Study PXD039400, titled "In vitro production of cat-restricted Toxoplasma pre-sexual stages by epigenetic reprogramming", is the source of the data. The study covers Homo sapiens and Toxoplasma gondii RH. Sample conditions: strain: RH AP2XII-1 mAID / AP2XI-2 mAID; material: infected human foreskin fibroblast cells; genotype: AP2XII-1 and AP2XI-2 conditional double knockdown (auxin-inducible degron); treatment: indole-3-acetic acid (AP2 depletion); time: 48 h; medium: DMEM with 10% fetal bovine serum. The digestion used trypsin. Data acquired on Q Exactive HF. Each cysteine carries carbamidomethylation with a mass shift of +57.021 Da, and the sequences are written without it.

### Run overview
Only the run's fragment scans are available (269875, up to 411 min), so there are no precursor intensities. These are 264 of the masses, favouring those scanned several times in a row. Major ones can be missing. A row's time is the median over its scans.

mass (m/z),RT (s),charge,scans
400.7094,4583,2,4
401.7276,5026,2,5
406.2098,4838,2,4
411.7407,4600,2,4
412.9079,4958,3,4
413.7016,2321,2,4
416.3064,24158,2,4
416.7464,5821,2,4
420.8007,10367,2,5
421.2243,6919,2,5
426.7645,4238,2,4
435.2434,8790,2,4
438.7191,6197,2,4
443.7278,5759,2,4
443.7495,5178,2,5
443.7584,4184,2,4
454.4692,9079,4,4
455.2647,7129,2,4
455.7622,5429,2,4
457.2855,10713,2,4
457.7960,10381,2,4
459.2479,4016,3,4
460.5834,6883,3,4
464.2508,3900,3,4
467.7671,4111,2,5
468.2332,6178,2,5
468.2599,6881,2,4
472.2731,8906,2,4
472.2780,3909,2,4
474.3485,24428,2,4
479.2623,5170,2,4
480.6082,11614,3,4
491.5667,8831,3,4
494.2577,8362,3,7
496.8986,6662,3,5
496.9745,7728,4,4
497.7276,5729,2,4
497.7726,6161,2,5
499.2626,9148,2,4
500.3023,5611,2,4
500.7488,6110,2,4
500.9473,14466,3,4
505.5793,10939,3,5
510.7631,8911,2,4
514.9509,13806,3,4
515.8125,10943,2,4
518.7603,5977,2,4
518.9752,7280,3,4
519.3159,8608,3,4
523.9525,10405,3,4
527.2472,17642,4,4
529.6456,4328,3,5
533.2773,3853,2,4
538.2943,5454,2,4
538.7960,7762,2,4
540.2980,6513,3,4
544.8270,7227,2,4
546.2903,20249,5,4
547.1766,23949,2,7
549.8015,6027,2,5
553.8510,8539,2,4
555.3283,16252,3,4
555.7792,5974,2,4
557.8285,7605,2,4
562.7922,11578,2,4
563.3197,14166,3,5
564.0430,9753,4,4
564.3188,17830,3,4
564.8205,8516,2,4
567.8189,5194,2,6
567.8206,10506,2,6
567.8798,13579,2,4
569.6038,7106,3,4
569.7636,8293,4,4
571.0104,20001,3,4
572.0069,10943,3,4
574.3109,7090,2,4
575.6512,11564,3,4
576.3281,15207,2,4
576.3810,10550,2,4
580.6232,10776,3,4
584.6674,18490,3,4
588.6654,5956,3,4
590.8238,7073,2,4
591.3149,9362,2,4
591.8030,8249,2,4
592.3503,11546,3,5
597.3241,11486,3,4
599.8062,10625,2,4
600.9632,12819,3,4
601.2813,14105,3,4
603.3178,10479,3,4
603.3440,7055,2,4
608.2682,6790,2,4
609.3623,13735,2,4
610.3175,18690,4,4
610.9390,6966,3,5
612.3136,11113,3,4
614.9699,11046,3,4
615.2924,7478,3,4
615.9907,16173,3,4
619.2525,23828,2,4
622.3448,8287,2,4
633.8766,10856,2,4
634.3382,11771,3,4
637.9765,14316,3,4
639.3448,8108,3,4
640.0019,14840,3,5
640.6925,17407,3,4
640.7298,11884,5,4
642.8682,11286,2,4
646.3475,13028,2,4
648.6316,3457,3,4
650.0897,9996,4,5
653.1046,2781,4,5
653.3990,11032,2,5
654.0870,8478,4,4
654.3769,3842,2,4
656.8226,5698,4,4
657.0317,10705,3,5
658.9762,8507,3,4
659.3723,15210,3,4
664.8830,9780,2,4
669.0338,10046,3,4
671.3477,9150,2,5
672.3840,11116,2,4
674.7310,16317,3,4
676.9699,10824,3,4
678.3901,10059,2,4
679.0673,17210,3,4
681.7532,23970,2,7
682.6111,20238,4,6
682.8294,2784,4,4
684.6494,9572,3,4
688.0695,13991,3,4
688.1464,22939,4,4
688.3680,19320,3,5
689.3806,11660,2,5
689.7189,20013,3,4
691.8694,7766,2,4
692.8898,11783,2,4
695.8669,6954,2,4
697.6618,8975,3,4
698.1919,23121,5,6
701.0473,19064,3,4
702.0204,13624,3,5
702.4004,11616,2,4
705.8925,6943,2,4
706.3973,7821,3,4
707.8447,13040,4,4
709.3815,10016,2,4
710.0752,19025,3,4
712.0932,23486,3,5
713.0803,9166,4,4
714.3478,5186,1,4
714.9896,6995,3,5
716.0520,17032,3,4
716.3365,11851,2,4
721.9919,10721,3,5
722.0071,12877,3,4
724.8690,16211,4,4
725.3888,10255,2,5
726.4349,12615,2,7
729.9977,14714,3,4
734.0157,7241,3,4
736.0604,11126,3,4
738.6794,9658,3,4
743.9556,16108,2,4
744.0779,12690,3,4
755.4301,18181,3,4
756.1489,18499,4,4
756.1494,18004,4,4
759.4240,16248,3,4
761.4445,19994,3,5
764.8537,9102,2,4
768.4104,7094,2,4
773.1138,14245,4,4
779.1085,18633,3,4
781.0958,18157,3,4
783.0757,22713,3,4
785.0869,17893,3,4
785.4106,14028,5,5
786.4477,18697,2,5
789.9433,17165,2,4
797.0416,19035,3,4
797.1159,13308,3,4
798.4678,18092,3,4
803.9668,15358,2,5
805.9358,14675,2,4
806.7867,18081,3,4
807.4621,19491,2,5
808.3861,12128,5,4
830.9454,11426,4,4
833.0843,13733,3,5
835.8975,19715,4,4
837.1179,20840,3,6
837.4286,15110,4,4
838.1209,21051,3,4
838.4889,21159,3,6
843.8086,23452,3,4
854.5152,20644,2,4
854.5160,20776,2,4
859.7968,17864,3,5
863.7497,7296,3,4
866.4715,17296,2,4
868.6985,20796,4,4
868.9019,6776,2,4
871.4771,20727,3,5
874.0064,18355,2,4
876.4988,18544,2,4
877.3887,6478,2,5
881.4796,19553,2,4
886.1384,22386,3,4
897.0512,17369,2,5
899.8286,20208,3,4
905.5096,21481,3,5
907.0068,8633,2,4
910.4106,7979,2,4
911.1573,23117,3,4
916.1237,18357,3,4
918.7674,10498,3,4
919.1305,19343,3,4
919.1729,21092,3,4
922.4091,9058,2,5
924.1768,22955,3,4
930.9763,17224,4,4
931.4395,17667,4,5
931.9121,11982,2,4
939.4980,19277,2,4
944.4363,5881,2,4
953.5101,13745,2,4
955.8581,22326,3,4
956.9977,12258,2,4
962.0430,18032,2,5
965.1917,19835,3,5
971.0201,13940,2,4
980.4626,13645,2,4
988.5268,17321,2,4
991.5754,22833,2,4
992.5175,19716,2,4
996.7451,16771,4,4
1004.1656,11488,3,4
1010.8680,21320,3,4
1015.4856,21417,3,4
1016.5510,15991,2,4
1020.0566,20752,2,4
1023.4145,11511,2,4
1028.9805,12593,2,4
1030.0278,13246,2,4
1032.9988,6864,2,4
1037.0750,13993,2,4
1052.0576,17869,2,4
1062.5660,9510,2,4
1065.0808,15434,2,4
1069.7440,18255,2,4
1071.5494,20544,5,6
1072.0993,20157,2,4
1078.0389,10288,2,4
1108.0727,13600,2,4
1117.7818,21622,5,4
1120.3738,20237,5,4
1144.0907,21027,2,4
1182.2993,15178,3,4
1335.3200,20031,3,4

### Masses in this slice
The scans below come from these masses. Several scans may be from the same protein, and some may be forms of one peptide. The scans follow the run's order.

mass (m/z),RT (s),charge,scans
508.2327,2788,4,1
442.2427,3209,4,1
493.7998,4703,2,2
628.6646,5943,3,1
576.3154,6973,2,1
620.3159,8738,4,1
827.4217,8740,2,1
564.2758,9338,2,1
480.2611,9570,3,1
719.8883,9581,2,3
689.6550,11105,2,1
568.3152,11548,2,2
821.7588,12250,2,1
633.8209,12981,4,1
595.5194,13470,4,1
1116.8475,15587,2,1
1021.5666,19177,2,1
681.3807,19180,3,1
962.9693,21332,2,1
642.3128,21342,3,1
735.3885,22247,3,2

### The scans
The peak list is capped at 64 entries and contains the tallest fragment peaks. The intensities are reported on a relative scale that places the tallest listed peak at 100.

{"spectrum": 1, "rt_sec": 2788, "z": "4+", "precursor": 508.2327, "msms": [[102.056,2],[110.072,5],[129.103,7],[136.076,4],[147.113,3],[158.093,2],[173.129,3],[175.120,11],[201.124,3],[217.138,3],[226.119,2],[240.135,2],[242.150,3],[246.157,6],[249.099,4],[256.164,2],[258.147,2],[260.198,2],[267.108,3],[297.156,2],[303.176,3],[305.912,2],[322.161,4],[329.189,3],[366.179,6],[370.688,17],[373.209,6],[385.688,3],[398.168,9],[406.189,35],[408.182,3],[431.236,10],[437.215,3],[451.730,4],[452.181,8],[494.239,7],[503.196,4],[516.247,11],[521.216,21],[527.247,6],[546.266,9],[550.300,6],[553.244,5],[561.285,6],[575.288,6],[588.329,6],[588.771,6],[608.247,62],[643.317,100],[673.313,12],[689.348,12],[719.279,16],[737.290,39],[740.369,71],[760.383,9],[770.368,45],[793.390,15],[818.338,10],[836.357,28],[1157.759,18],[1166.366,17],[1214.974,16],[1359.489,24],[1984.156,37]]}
Matched peaks: 175.120 y1, 246.157 y2, 406.189 y3, 521.216 y4, 608.247 y5, 737.290 y6, 836.357 y7, 240.135 b4^2, 550.300 b5, 793.390 b8, 516.247 b10^2, 158.093 y1-NH3, 719.279 y6-H2O, 588.771 b11-H2O^2, 366.179 internal VEH, 437.215 internal VEHA, 102.056 imm. E, 110.072 imm. H, 136.076 imm. Y
Best match: LVEHAGADHTYVESDCAR [99%]
Source protein: Coatomer subunit delta (TGRH88_000590, A0A7J6KFJ0, Toxoplasma gondii)

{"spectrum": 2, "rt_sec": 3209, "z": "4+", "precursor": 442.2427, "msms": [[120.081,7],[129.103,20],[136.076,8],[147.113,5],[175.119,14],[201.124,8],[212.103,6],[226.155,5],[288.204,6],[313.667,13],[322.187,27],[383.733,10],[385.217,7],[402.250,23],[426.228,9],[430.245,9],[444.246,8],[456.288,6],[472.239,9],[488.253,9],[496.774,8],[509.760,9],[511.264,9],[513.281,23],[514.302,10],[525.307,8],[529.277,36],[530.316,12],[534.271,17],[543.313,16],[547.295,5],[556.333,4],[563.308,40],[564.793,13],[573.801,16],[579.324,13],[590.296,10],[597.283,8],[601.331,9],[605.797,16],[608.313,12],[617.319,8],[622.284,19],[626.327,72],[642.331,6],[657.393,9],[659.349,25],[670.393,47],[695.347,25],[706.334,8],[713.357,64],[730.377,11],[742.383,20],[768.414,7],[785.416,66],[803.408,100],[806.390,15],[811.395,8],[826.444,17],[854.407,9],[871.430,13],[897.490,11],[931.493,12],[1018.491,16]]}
Matched peaks: 147.113 y1, 385.217 y3, 529.277 y5, 626.327 y6, 313.667 y6^2, 713.357 y7, 826.444 y8, 897.490 y9, 456.288 b4, 543.313 b5, 768.414 b8, 129.103 y1-H2O, 511.264 y5-H2O, 608.313 y6-H2O, 695.347 y7-H2O, 525.307 b5-H2O, 426.228 b9-H2O^2, 444.246 internal KLDS
Best match: VKLDSPAGTALSPSGHTK [99%]
Source protein: Pyrroline-5-carboxylate reductase 1, mitochondrial (PYCR1, P32322, Homo sapiens)

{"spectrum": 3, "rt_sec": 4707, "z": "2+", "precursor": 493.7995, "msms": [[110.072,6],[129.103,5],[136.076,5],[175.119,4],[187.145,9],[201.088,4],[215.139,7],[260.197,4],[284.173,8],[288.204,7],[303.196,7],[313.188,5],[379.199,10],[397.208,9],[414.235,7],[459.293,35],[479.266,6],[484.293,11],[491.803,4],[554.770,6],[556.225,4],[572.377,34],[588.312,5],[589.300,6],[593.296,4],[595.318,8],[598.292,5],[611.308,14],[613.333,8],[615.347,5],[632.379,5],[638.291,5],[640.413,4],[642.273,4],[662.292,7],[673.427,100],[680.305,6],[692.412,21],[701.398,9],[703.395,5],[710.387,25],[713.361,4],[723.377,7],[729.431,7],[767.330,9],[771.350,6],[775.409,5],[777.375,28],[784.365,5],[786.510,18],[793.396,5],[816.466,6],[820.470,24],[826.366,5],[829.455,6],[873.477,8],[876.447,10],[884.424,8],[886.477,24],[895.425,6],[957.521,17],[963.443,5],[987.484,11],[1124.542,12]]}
Matched peaks: 260.197 y2, 459.293 y4, 572.377 y5, 673.427 y6, 786.510 y7, 201.088 b2, 129.103 y1-H2O, 397.208 b4-H2O, 313.188 internal LAQ, 414.235 internal TLAQ
Best match: EAITLAQIK [99%]
Source protein: Coatomer subunit delta (TGRH88_000590, A0A7J6KFJ0, Toxoplasma gondii)

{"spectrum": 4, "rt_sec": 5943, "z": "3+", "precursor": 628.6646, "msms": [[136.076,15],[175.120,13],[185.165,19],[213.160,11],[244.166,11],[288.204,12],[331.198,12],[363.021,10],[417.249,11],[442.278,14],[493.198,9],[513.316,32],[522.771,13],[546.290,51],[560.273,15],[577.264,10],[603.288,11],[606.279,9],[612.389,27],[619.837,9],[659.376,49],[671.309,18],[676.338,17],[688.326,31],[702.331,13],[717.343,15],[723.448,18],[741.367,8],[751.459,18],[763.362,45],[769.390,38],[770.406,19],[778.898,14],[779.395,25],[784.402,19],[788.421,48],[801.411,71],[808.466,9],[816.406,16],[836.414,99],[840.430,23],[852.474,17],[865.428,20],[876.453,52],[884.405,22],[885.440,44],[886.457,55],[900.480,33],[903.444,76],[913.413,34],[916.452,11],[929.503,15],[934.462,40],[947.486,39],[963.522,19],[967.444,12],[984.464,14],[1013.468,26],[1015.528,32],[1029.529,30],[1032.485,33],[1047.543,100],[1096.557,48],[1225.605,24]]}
Matched peaks: 175.120 y1, 288.204 y2, 417.249 y3, 546.290 y4, 659.376 y5, 788.421 y6, 903.444 y7, 1032.485 y8, 778.898 y13^2, 836.414 y14^2, 213.160 b2, 751.459 b7, 1096.557 b10, 1225.605 b11, 770.406 y6-H2O, 885.440 y7-H2O, 963.522 b9-H2O, 185.165 a2, 723.448 a7, 779.395 y13^2 13C
Best match: LVDRPGLTEDEIEEIR [99%]
Source protein: Caltractin, putative (BN1205_001680, A0A125YZN4, Toxoplasma gondii)

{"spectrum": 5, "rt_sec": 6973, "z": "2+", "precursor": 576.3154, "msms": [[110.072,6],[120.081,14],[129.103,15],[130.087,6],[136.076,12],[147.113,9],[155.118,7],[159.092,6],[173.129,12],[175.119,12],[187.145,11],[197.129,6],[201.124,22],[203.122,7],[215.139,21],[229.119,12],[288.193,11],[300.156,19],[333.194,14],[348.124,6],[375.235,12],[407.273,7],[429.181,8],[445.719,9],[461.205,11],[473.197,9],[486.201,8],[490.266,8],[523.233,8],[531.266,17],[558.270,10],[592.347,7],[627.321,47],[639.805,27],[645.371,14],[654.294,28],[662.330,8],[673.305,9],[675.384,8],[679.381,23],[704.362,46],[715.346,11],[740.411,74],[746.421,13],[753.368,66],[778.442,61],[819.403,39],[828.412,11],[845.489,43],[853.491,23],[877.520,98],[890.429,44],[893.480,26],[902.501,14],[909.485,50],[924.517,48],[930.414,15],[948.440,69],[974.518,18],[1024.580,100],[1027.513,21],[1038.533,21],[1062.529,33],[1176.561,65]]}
Matched peaks: 147.113 y1, 592.347 y5, 909.485 y8, 1038.533 y9, 300.156 b3, 129.103 y1-H2O, 130.087 y1-NH3, 675.384 y6-CH4SO, 845.489 y8-CH4SO, 215.139 a2, 120.081 imm. F
Best match: IEGLM(+15.99)NAFLK [90%]
Source protein: Coatomer subunit delta (TGRH88_000590, A0A7J6KFJ0, Toxoplasma gondii)

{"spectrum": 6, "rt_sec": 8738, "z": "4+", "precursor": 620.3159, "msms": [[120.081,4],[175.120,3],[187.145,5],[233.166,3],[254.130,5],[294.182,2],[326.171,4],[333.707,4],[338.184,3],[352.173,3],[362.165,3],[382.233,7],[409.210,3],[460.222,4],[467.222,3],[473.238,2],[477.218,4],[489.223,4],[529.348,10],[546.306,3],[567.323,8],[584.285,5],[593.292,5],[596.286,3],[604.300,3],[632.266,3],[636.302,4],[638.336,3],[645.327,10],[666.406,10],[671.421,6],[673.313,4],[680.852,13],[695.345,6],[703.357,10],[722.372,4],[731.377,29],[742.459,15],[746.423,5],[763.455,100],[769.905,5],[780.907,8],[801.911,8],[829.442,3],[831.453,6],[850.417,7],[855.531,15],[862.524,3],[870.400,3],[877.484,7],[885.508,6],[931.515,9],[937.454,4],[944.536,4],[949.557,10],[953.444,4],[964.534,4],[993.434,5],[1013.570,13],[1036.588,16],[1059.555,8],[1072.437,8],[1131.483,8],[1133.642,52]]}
Matched peaks: 175.120 y1, 529.348 y4, 666.406 y5, 333.707 y5^2, 763.455 y6, 382.233 y6^2, 862.524 y7, 949.557 y8, 1036.588 y9, 1133.642 y10, 567.323 y10^2, 467.222 b4, 703.357 b6, 352.173 b6^2, 850.417 b7, 937.454 b8, 593.292 b10^2, 673.313 b11^2, 746.423 y6-NH3, 638.336 y11-H2O^2, 460.222 b8-H2O^2, 584.285 b10-H2O^2, 187.145 a2, 489.223 internal HDVH, 120.081 imm. F
Best match: TLHDVHFSFTCPSSVPHQILR [99%]
Source protein: Coatomer subunit delta (TGRH88_000590, A0A7J6KFJ0, Toxoplasma gondii)

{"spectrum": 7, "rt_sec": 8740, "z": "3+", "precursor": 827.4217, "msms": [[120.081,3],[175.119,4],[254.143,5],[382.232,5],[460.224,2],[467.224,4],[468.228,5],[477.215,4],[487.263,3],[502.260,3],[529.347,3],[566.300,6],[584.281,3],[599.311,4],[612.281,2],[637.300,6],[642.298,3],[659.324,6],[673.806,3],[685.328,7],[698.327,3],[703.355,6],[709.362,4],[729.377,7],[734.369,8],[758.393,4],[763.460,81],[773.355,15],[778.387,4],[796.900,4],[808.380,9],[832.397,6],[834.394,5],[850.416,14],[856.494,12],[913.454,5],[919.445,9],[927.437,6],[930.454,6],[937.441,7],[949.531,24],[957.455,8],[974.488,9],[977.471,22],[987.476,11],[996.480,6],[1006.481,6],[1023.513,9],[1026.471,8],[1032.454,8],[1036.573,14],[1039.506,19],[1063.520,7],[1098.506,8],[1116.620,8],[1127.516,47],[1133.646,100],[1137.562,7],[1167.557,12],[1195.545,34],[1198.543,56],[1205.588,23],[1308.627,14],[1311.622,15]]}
Matched peaks: 175.119 y1, 529.347 y4, 763.460 y6, 382.232 y6^2, 1133.646 y10, 467.224 b4, 566.300 b5, 703.355 b6, 850.416 b7, 1116.620 y10-NH3, 919.445 b8-H2O, 460.224 b8-H2O^2, 1167.557 b10-H2O, 584.281 b10-H2O^2, 120.081 imm. F
Best match: TLHDVHFSFTCPSSVPHQILR picked at isotope +2 [99%]
Source protein: Coatomer subunit delta (TGRH88_000590, A0A7J6KFJ0, Toxoplasma gondii)

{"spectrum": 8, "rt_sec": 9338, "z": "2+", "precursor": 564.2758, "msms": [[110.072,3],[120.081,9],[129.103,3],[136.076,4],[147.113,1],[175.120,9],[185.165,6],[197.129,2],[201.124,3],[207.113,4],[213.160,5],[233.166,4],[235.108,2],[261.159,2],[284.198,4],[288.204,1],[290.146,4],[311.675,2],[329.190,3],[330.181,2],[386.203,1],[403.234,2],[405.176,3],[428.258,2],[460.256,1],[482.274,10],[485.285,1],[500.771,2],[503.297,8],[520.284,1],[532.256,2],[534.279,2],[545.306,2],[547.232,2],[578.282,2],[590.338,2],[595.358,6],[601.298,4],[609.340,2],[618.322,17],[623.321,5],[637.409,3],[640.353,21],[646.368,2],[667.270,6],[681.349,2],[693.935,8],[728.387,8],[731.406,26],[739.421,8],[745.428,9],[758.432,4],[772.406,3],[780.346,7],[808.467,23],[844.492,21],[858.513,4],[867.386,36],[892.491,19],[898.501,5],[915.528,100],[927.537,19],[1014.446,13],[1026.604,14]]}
Matched peaks: 175.120 y1, 290.146 y2, 405.176 y3, 667.270 y5, 780.346 y6, 867.386 y7, 1014.446 y8, 261.159 b2, 330.181 b3-H2O, 590.338 b5-H2O, 233.166 a2, 120.081 imm. F
Best match: IFSLFDDDR [99%]
Source protein: Caltractin, putative (BN1205_001680, A0A125YZN4, Toxoplasma gondii)
Likely interfering peptide: LVALLNTLDR, 2+, precursor 564.34. Ions: 213.160 b2, 284.198 b3, 403.234 y3, 618.322 y5, 731.406 y6, 844.492 y7, 915.528 y8

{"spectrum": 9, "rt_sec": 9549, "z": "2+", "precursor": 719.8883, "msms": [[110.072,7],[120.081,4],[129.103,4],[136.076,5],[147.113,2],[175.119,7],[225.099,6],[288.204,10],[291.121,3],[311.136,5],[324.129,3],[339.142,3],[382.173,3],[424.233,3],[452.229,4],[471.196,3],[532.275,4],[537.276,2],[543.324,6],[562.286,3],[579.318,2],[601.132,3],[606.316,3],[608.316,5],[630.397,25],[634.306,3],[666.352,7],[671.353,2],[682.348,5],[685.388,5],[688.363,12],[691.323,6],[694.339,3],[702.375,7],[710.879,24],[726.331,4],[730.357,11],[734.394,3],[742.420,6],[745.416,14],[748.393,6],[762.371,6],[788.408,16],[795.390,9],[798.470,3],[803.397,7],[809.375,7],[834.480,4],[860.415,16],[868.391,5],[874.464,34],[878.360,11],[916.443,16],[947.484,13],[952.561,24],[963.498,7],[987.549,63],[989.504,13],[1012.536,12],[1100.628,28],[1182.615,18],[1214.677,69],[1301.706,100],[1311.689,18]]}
Matched peaks: 175.119 y1, 288.204 y2, 630.397 y5, 745.416 y6, 874.464 y7, 987.549 y8, 1100.628 y9, 1214.677 y10, 1301.706 y11, 225.099 b2, 339.142 b3, 452.229 b4, 809.375 b7, 424.233 a4, 710.879 p-H2O^2, 110.072 imm. H
Best match: HSNILEDLQTLR [99%]
Source protein: Coatomer subunit delta (TGRH88_000590, A0A7J6KFJ0, Toxoplasma gondii)
Likely interfering peptide: TYQELLVNQNPIAQPLASR, 3+, precursor 719.06. Ions: 543.324 y5, 742.420 y7, 748.393 b6, 952.561 y9

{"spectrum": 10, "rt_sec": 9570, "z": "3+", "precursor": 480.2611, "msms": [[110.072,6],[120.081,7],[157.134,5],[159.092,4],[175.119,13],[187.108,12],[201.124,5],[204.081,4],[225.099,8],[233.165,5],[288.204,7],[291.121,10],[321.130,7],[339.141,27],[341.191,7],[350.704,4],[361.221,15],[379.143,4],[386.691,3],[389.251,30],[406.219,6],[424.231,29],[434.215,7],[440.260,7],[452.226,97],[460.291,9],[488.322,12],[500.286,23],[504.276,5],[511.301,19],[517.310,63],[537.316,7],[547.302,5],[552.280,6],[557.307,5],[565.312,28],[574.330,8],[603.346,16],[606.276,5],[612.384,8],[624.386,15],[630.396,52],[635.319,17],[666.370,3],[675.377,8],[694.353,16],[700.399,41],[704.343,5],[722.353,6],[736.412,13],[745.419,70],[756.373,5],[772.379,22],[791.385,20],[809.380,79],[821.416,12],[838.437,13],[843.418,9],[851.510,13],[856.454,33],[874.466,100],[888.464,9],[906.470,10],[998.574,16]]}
Same neutral mass as scan 9, at another charge and at about the same time. Shared peaks include that scan's b3, b4, b7, y1, y2, y5, y6 and y7.
Matched peaks: 175.119 y1, 288.204 y2, 389.251 y3, 517.310 y4, 630.396 y5, 745.419 y6, 874.466 y7, 225.099 b2, 339.141 b3, 452.226 b4, 565.312 b5, 694.353 b6, 809.380 b7, 500.286 y4-NH3, 612.384 y5-H2O, 856.454 y7-H2O, 321.130 b3-H2O, 434.215 b4-H2O, 547.302 b5-H2O, 424.231 a4, 537.316 a5, 110.072 imm. H
Best match: HSNILEDLQTLR [99%]
Source protein: Coatomer subunit delta (TGRH88_000590, A0A7J6KFJ0, Toxoplasma gondii)
Likely interfering peptide: ALDLSHVTSVVDTNVSVR, 4+, precursor 478.76. Ions: 361.221 y3, 460.291 y4, 574.330 y5, 675.377 y6

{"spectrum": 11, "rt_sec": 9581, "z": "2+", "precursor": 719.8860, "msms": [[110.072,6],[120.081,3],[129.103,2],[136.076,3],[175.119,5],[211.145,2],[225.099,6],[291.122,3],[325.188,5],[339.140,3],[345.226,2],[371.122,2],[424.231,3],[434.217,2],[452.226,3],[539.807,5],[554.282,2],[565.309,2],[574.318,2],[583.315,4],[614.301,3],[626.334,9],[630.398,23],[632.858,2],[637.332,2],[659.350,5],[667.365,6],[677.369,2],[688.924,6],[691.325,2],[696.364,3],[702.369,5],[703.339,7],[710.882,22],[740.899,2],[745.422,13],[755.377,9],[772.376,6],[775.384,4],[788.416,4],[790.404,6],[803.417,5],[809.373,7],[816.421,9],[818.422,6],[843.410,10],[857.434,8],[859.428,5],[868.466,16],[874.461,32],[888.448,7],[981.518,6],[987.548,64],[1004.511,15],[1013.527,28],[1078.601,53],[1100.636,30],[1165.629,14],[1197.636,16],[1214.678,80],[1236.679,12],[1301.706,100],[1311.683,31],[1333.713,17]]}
Same neutral mass as scan 10, in a different charge state and at about the same time. The peaks in common include that scan's b3, b4, b5, b7, y1, y5, y6 and y7.
Matched peaks: 175.119 y1, 630.398 y5, 745.422 y6, 874.461 y7, 987.548 y8, 1100.636 y9, 1214.678 y10, 1301.706 y11, 225.099 b2, 339.140 b3, 452.226 b4, 565.309 b5, 809.373 b7, 857.434 y7-NH3, 434.217 b4-H2O, 424.231 a4, 710.882 p-H2O^2, 110.072 imm. H
Best match: HSNILEDLQTLR [99%]
Source protein: Coatomer subunit delta (TGRH88_000590, A0A7J6KFJ0, Toxoplasma gondii)

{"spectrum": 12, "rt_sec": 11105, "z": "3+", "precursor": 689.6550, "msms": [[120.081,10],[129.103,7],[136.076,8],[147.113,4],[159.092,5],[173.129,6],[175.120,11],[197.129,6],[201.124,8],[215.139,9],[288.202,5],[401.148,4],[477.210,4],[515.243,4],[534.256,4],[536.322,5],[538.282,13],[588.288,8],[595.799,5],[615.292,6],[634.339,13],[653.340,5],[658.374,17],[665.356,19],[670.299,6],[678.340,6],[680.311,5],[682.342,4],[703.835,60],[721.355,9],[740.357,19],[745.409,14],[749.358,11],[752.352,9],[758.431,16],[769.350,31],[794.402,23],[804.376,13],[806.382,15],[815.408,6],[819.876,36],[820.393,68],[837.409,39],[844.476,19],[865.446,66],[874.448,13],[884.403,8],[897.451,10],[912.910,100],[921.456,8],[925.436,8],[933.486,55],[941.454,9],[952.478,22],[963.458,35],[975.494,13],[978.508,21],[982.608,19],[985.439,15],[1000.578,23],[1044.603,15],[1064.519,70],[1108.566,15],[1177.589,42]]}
Matched peaks: 175.120 y1, 538.282 y8^2, 595.799 y9^2, 703.835 y11^2, 769.350 y12^2, 819.876 y13^2, 884.403 y14^2, 912.910 y15^2, 815.408 y6-H2O, 215.139 a2
Best match: ELGETMSEDELREMLER [99%]
Source protein: Caltractin, putative (BN1205_001680, A0A125YZN4, Toxoplasma gondii)
Likely interfering peptide: TVLMLADQMISR, 2+, precursor 689.37. Ions: 201.124 b2, 634.339 y5, 749.358 y6, 933.486 y8, 1064.519 y9

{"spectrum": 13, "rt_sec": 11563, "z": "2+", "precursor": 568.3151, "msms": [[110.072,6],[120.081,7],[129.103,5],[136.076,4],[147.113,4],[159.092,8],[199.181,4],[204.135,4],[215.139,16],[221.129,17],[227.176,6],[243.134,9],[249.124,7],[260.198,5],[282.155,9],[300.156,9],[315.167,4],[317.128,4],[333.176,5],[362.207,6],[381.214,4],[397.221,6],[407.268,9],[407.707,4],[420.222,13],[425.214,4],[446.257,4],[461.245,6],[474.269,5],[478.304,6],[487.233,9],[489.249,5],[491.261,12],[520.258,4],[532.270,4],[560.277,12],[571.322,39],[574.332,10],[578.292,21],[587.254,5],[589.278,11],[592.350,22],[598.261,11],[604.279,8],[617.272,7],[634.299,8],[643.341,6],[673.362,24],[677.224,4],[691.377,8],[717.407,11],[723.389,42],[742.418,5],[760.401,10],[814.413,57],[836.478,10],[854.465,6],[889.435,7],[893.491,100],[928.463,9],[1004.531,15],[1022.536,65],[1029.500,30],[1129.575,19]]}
Compared with scan 5, the neutral mass is about 16.00 Da lighter. Shared peaks include scan 5's b3, y1 and y5. Shifted by that mass: that scan's y8 to 893.491, y9 to 1022.536.
Matched peaks: 147.113 y1, 260.198 y2, 407.268 y3, 478.304 y4, 592.350 y5, 723.389 y6, 836.478 y7, 893.491 y8, 1022.536 y9, 243.134 b2, 300.156 b3, 129.103 y1-H2O, 1004.531 y9-H2O, 215.139 a2, 317.128 internal MNA, 120.081 imm. F
Best match: IEGLMNAFLK [99%]
Source protein: Coatomer subunit delta (TGRH88_000590, A0A7J6KFJ0, Toxoplasma gondii)

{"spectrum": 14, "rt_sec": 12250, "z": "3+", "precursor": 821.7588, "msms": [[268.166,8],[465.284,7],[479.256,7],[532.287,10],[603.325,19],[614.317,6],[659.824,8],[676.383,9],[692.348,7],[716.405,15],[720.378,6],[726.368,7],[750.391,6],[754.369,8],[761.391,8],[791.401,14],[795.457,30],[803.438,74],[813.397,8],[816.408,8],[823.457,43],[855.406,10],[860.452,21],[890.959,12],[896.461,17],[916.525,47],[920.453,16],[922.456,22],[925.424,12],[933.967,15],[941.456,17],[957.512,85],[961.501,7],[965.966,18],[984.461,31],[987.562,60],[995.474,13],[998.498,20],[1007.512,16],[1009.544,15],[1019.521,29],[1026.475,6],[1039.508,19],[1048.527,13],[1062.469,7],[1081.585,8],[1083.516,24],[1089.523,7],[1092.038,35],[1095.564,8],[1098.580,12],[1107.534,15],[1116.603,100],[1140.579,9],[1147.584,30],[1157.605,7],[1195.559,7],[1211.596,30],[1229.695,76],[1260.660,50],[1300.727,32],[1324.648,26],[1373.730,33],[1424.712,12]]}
Matched peaks: -
Best match: no peptide assigned
Several fragments fit a peptide of similar m/z: LASAALEALSIAAASQR, 2+, precursor 821.96. Ions: 532.287 y5, 603.325 y6, 716.405 y7, 803.438 y8, 916.525 y9, 987.562 y10, 1116.603 y11, 1300.727 y13

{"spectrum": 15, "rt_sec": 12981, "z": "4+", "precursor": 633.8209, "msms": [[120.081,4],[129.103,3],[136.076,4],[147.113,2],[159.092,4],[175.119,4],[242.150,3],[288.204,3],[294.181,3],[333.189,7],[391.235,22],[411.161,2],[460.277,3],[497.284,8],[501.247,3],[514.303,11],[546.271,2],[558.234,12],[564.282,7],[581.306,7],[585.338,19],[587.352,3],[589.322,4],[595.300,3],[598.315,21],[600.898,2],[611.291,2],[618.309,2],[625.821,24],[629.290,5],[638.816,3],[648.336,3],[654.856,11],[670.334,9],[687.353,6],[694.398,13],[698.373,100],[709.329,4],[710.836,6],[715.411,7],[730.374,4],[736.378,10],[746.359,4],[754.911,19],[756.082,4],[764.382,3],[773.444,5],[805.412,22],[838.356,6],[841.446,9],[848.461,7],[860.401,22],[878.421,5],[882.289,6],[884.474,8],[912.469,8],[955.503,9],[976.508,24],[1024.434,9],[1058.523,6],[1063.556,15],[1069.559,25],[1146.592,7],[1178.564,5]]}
Matched peaks: 175.119 y1, 333.189 y3, 805.412 y7, 598.315 y10^2, 654.856 y11^2, 698.373 y12^2, 754.911 y13^2, 912.469 y15^2, 838.356 b7, 1024.434 b8, 411.161 b7-NH3^2, 120.081 imm. F, 136.076 imm. Y, 159.092 imm. W
Best match: YSSNKEEWISLAYRPFLDASR [90%]
Source protein: Alpha-1,2-mannosyltransferase ALG9 (ALG9, Q9H6U8, Homo sapiens)

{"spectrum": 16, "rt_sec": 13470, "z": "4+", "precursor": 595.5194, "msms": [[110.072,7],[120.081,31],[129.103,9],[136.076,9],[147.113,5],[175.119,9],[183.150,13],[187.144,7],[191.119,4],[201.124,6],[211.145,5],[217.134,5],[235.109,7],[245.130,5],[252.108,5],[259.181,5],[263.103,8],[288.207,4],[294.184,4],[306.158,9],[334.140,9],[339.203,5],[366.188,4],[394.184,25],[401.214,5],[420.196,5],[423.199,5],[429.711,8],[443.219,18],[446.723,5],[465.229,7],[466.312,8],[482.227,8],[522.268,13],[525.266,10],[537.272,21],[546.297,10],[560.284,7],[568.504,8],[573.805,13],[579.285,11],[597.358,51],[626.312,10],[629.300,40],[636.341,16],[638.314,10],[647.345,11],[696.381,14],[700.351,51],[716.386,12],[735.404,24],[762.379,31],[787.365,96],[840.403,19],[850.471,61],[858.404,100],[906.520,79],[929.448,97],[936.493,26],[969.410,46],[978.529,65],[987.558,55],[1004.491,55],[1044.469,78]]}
Matched peaks: 175.119 y1, 306.158 y2, 443.219 y3, 629.300 y4, 787.365 y6, 858.404 y7, 429.711 y7^2, 929.448 y8, 465.229 y8^2, 1044.469 y9, 394.184 b4, 638.314 b6, 969.410 b9, 840.403 y7-H2O, 366.188 a4, 217.134 internal PF-CO, 235.109 internal FS, 245.130 internal PF, 252.108 internal HN, 263.103 internal DF, 334.140 internal DFA, 110.072 imm. H, 120.081 imm. F
Best match: AAHNPFSEDFAFDAASAWHMR picked at isotope +1 [99%]
Source protein: Nin one binding (NOB1) Zn-ribbon family protein (BN1205_071170, V4YKE0, Toxoplasma gondii)

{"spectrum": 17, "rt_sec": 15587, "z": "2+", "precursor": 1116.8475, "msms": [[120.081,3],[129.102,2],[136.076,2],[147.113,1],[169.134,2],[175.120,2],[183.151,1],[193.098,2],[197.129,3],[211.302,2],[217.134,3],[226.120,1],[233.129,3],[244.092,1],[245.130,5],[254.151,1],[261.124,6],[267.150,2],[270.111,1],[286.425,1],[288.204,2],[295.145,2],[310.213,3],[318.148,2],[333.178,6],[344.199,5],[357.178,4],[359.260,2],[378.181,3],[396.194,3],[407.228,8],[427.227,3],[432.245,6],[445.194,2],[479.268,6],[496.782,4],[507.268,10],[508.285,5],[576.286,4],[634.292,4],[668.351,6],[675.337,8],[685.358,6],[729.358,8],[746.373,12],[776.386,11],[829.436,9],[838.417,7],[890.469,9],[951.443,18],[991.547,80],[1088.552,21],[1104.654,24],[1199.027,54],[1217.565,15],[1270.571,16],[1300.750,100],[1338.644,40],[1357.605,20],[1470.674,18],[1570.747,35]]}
Matched peaks: -
Best match: no confident match

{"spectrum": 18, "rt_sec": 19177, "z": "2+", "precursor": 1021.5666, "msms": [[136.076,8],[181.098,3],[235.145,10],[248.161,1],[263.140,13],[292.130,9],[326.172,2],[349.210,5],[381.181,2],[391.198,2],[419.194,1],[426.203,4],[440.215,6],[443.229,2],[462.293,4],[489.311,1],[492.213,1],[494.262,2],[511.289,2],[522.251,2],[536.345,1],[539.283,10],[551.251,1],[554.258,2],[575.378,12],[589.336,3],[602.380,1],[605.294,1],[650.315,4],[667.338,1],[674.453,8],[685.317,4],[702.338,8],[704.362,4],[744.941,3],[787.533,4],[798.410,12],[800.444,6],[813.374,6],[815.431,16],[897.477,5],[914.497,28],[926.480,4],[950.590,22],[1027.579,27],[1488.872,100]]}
Matched peaks: 248.161 y2, 349.210 y3, 462.293 y4, 575.378 y5, 674.453 y6, 787.533 y7, 950.590 y8, 1488.872 y13, 744.941 y13^2, 263.140 b2, 426.203 b3, 554.258 b4, 235.145 a2, 292.130 internal YQ, 326.172 internal PLD, 391.198 internal VYQ, 440.215 internal PLDN, 489.311 internal YLVL, 492.213 internal DNVY, 539.283 internal PLDNV, 136.076 imm. Y
Best match: YVYQPLDNVYLVLITTK [99%]
Source protein: Coatomer subunit delta (TGRH88_000590, A0A7J6KFJ0, Toxoplasma gondii)

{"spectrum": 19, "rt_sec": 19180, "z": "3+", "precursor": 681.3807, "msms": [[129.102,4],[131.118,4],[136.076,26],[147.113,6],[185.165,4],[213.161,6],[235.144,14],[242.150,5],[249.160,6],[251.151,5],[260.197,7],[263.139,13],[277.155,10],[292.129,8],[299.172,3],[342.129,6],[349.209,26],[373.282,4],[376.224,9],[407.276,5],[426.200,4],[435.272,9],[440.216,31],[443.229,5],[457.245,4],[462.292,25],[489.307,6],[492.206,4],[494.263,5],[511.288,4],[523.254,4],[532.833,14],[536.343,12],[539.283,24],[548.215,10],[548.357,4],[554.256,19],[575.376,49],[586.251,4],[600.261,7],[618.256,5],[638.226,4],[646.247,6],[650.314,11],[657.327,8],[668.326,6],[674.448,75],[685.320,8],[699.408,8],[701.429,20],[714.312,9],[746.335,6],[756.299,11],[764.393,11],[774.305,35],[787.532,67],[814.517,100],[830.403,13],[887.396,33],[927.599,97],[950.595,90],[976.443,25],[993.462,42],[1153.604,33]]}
Same neutral mass as scan 18, at another charge and at about the same time. The peaks in common include that scan's b3, b4, y3, y4, y5, y6, y7 and y8.
Matched peaks: 147.113 y1, 349.209 y3, 462.292 y4, 575.376 y5, 674.448 y6, 787.532 y7, 950.595 y8, 263.139 b2, 426.200 b3, 554.256 b4, 764.393 b6, 993.462 b8, 129.102 y1-H2O, 976.443 b8-NH3, 235.144 a2, 185.165 internal LV-CO, 213.161 internal LV, 249.160 internal YL-CO, 277.155 internal YL, 292.129 internal YQ, 376.224 internal VYL, 440.216 internal PLDN, 489.307 internal YLVL, 492.206 internal DNVY, 539.283 internal PLDNV, 136.076 imm. Y
Best match: YVYQPLDNVYLVLITTK [99%]
Source protein: Coatomer subunit delta (TGRH88_000590, A0A7J6KFJ0, Toxoplasma gondii)

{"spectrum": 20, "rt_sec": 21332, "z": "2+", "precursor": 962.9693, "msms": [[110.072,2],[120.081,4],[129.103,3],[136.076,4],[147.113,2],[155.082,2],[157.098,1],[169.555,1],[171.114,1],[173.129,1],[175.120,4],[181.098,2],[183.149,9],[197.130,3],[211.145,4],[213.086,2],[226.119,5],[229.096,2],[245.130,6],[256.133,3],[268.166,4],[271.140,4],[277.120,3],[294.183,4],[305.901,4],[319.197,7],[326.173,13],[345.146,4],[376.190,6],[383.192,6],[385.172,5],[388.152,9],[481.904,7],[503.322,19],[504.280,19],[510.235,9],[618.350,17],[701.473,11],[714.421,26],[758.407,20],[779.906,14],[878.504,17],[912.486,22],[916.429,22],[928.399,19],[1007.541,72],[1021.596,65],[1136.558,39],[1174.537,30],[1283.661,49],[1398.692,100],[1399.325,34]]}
Matched peaks: 147.113 y1, 319.197 y3, 503.322 y5, 618.350 y6, 878.504 y8, 1007.541 y9, 504.280 y9^2, 1283.661 y11, 1398.692 y12, 129.103 y1-H2O, 155.082 internal GP, 183.149 internal PI-CO, 211.145 internal PI, 268.166 internal GPI, 277.120 internal FE, 326.173 internal PID, 376.190 internal IDF, 383.192 internal GPID, 120.081 imm. F
Best match: DSGGPIDFEEFLDAITAK [90%]
Source protein: Caltractin, putative (BN1205_001680, A0A125YZN4, Toxoplasma gondii)

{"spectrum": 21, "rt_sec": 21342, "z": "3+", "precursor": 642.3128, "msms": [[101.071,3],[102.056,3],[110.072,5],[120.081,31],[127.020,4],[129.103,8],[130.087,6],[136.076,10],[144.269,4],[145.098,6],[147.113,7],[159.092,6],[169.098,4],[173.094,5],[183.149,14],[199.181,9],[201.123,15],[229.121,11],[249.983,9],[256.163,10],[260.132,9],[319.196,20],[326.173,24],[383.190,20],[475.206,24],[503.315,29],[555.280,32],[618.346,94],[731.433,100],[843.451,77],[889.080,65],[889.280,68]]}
Same neutral mass as scan 20, at another charge and at about the same time. Shared peaks include that scan's y1, y3, y5 and y6.
Matched peaks: 147.113 y1, 319.196 y3, 503.315 y5, 618.346 y6, 731.433 y7, 129.103 y1-H2O, 130.087 y1-NH3, 201.123 y2-NH3, 326.173 internal PID, 383.190 internal GPID, 102.056 imm. E, 120.081 imm. F
Best match: DSGGPIDFEEFLDAITAK [90%]
Source protein: Caltractin, putative (BN1205_001680, A0A125YZN4, Toxoplasma gondii)

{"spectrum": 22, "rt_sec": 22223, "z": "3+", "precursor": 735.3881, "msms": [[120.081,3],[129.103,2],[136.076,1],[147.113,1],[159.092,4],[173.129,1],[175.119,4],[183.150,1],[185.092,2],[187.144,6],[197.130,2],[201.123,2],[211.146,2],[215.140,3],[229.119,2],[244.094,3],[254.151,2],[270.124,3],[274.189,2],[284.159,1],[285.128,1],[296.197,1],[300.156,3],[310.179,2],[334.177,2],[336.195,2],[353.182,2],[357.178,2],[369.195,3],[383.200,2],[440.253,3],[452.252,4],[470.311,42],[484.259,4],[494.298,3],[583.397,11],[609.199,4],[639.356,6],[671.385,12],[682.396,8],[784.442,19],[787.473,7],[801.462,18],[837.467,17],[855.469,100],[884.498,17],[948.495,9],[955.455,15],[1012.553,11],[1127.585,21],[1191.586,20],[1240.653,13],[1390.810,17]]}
Matched peaks: 175.119 y1, 274.189 y2, 470.311 y4, 583.397 y5, 801.462 y6, 948.495 y7, 1191.586 y9, 215.140 b2, 784.442 y6-NH3, 884.498 y7-CH4SO, 1127.585 y9-CH4SO, 197.130 b2-H2O, 484.259 b4-H2O, 187.144 a2, 296.197 internal PVV, 300.156 internal LDA, 357.178 internal IDQ, 609.199 internal DQM(+15.99)W(+31.99), 159.092 imm. W
Best match: TLWTVLDAIDQM(+15.99)W(+31.99)LPVVR [40%] or something else [60%]
Source protein: Phosphoglycerate mutase 1 (PGAM1, P18669, Homo sapiens) (or a close relative), if the peptide is right

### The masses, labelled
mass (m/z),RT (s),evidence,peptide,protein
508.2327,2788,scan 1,LVEHAGADHTYVESDCAR,Coatomer subunit delta (A0A7J6KFJ0)
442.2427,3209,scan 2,VKLDSPAGTALSPSGHTK,PYCR1
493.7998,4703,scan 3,EAITLAQIK,Coatomer subunit delta (A0A7J6KFJ0)
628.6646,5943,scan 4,LVDRPGLTEDEIEEIR,"Caltractin, putative (A0A125YZN4)"
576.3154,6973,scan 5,IEGLM(+15.99)NAFLK,Coatomer subunit delta (A0A7J6KFJ0)
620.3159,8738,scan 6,TLHDVHFSFTCPSSVPHQILR,Coatomer subunit delta (A0A7J6KFJ0)
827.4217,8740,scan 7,TLHDVHFSFTCPSSVPHQILR picked at isotope +2,Coatomer subunit delta (A0A7J6KFJ0)
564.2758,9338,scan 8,IFSLFDDDR,"Caltractin, putative (A0A125YZN4)"
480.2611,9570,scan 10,HSNILEDLQTLR,Coatomer subunit delta (A0A7J6KFJ0)
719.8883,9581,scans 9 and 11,HSNILEDLQTLR,Coatomer subunit delta (A0A7J6KFJ0)
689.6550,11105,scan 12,ELGETMSEDELREMLER,"Caltractin, putative (A0A125YZN4)"
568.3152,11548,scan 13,IEGLMNAFLK,Coatomer subunit delta (A0A7J6KFJ0)
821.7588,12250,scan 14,no label,-
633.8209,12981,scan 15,YSSNKEEWISLAYRPFLDASR,ALG9
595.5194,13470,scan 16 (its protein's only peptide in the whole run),AAHNPFSEDFAFDAASAWHMR picked at isotope +1,Nin one binding (NOB1) Zn-ribbon family protein (V4YKE0) (rests on one peptide)
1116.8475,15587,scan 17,no label,-
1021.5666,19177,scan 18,YVYQPLDNVYLVLITTK,Coatomer subunit delta (A0A7J6KFJ0)
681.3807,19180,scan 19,YVYQPLDNVYLVLITTK,Coatomer subunit delta (A0A7J6KFJ0)
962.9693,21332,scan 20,DSGGPIDFEEFLDAITAK,"Caltractin, putative (A0A125YZN4)"
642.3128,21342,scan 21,DSGGPIDFEEFLDAITAK,"Caltractin, putative (A0A125YZN4)"
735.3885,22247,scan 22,TLWTVLDAIDQM(+15.99)W(+31.99)LPVVR (only a guess),"PGAM1 (or a close relative), if the peptide is right"

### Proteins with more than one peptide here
- Scans 1, 3, 5, 6, 7, 9, 10, 11, 13, 18 and 19: 6 peptides of Coatomer subunit delta (TGRH88_000590, A0A7J6KFJ0, Toxoplasma gondii). These scans cover residues 172-228, 274-282 and 616-636 of its 723 residues.
- Scans 4, 8, 12, 20 and 21: 4 peptides of Caltractin, putative (BN1205_001680, A0A125YZN4, Toxoplasma gondii). These scans cover residues 17-32, 77-94, 107-115 and 130-146 of its 170 residues.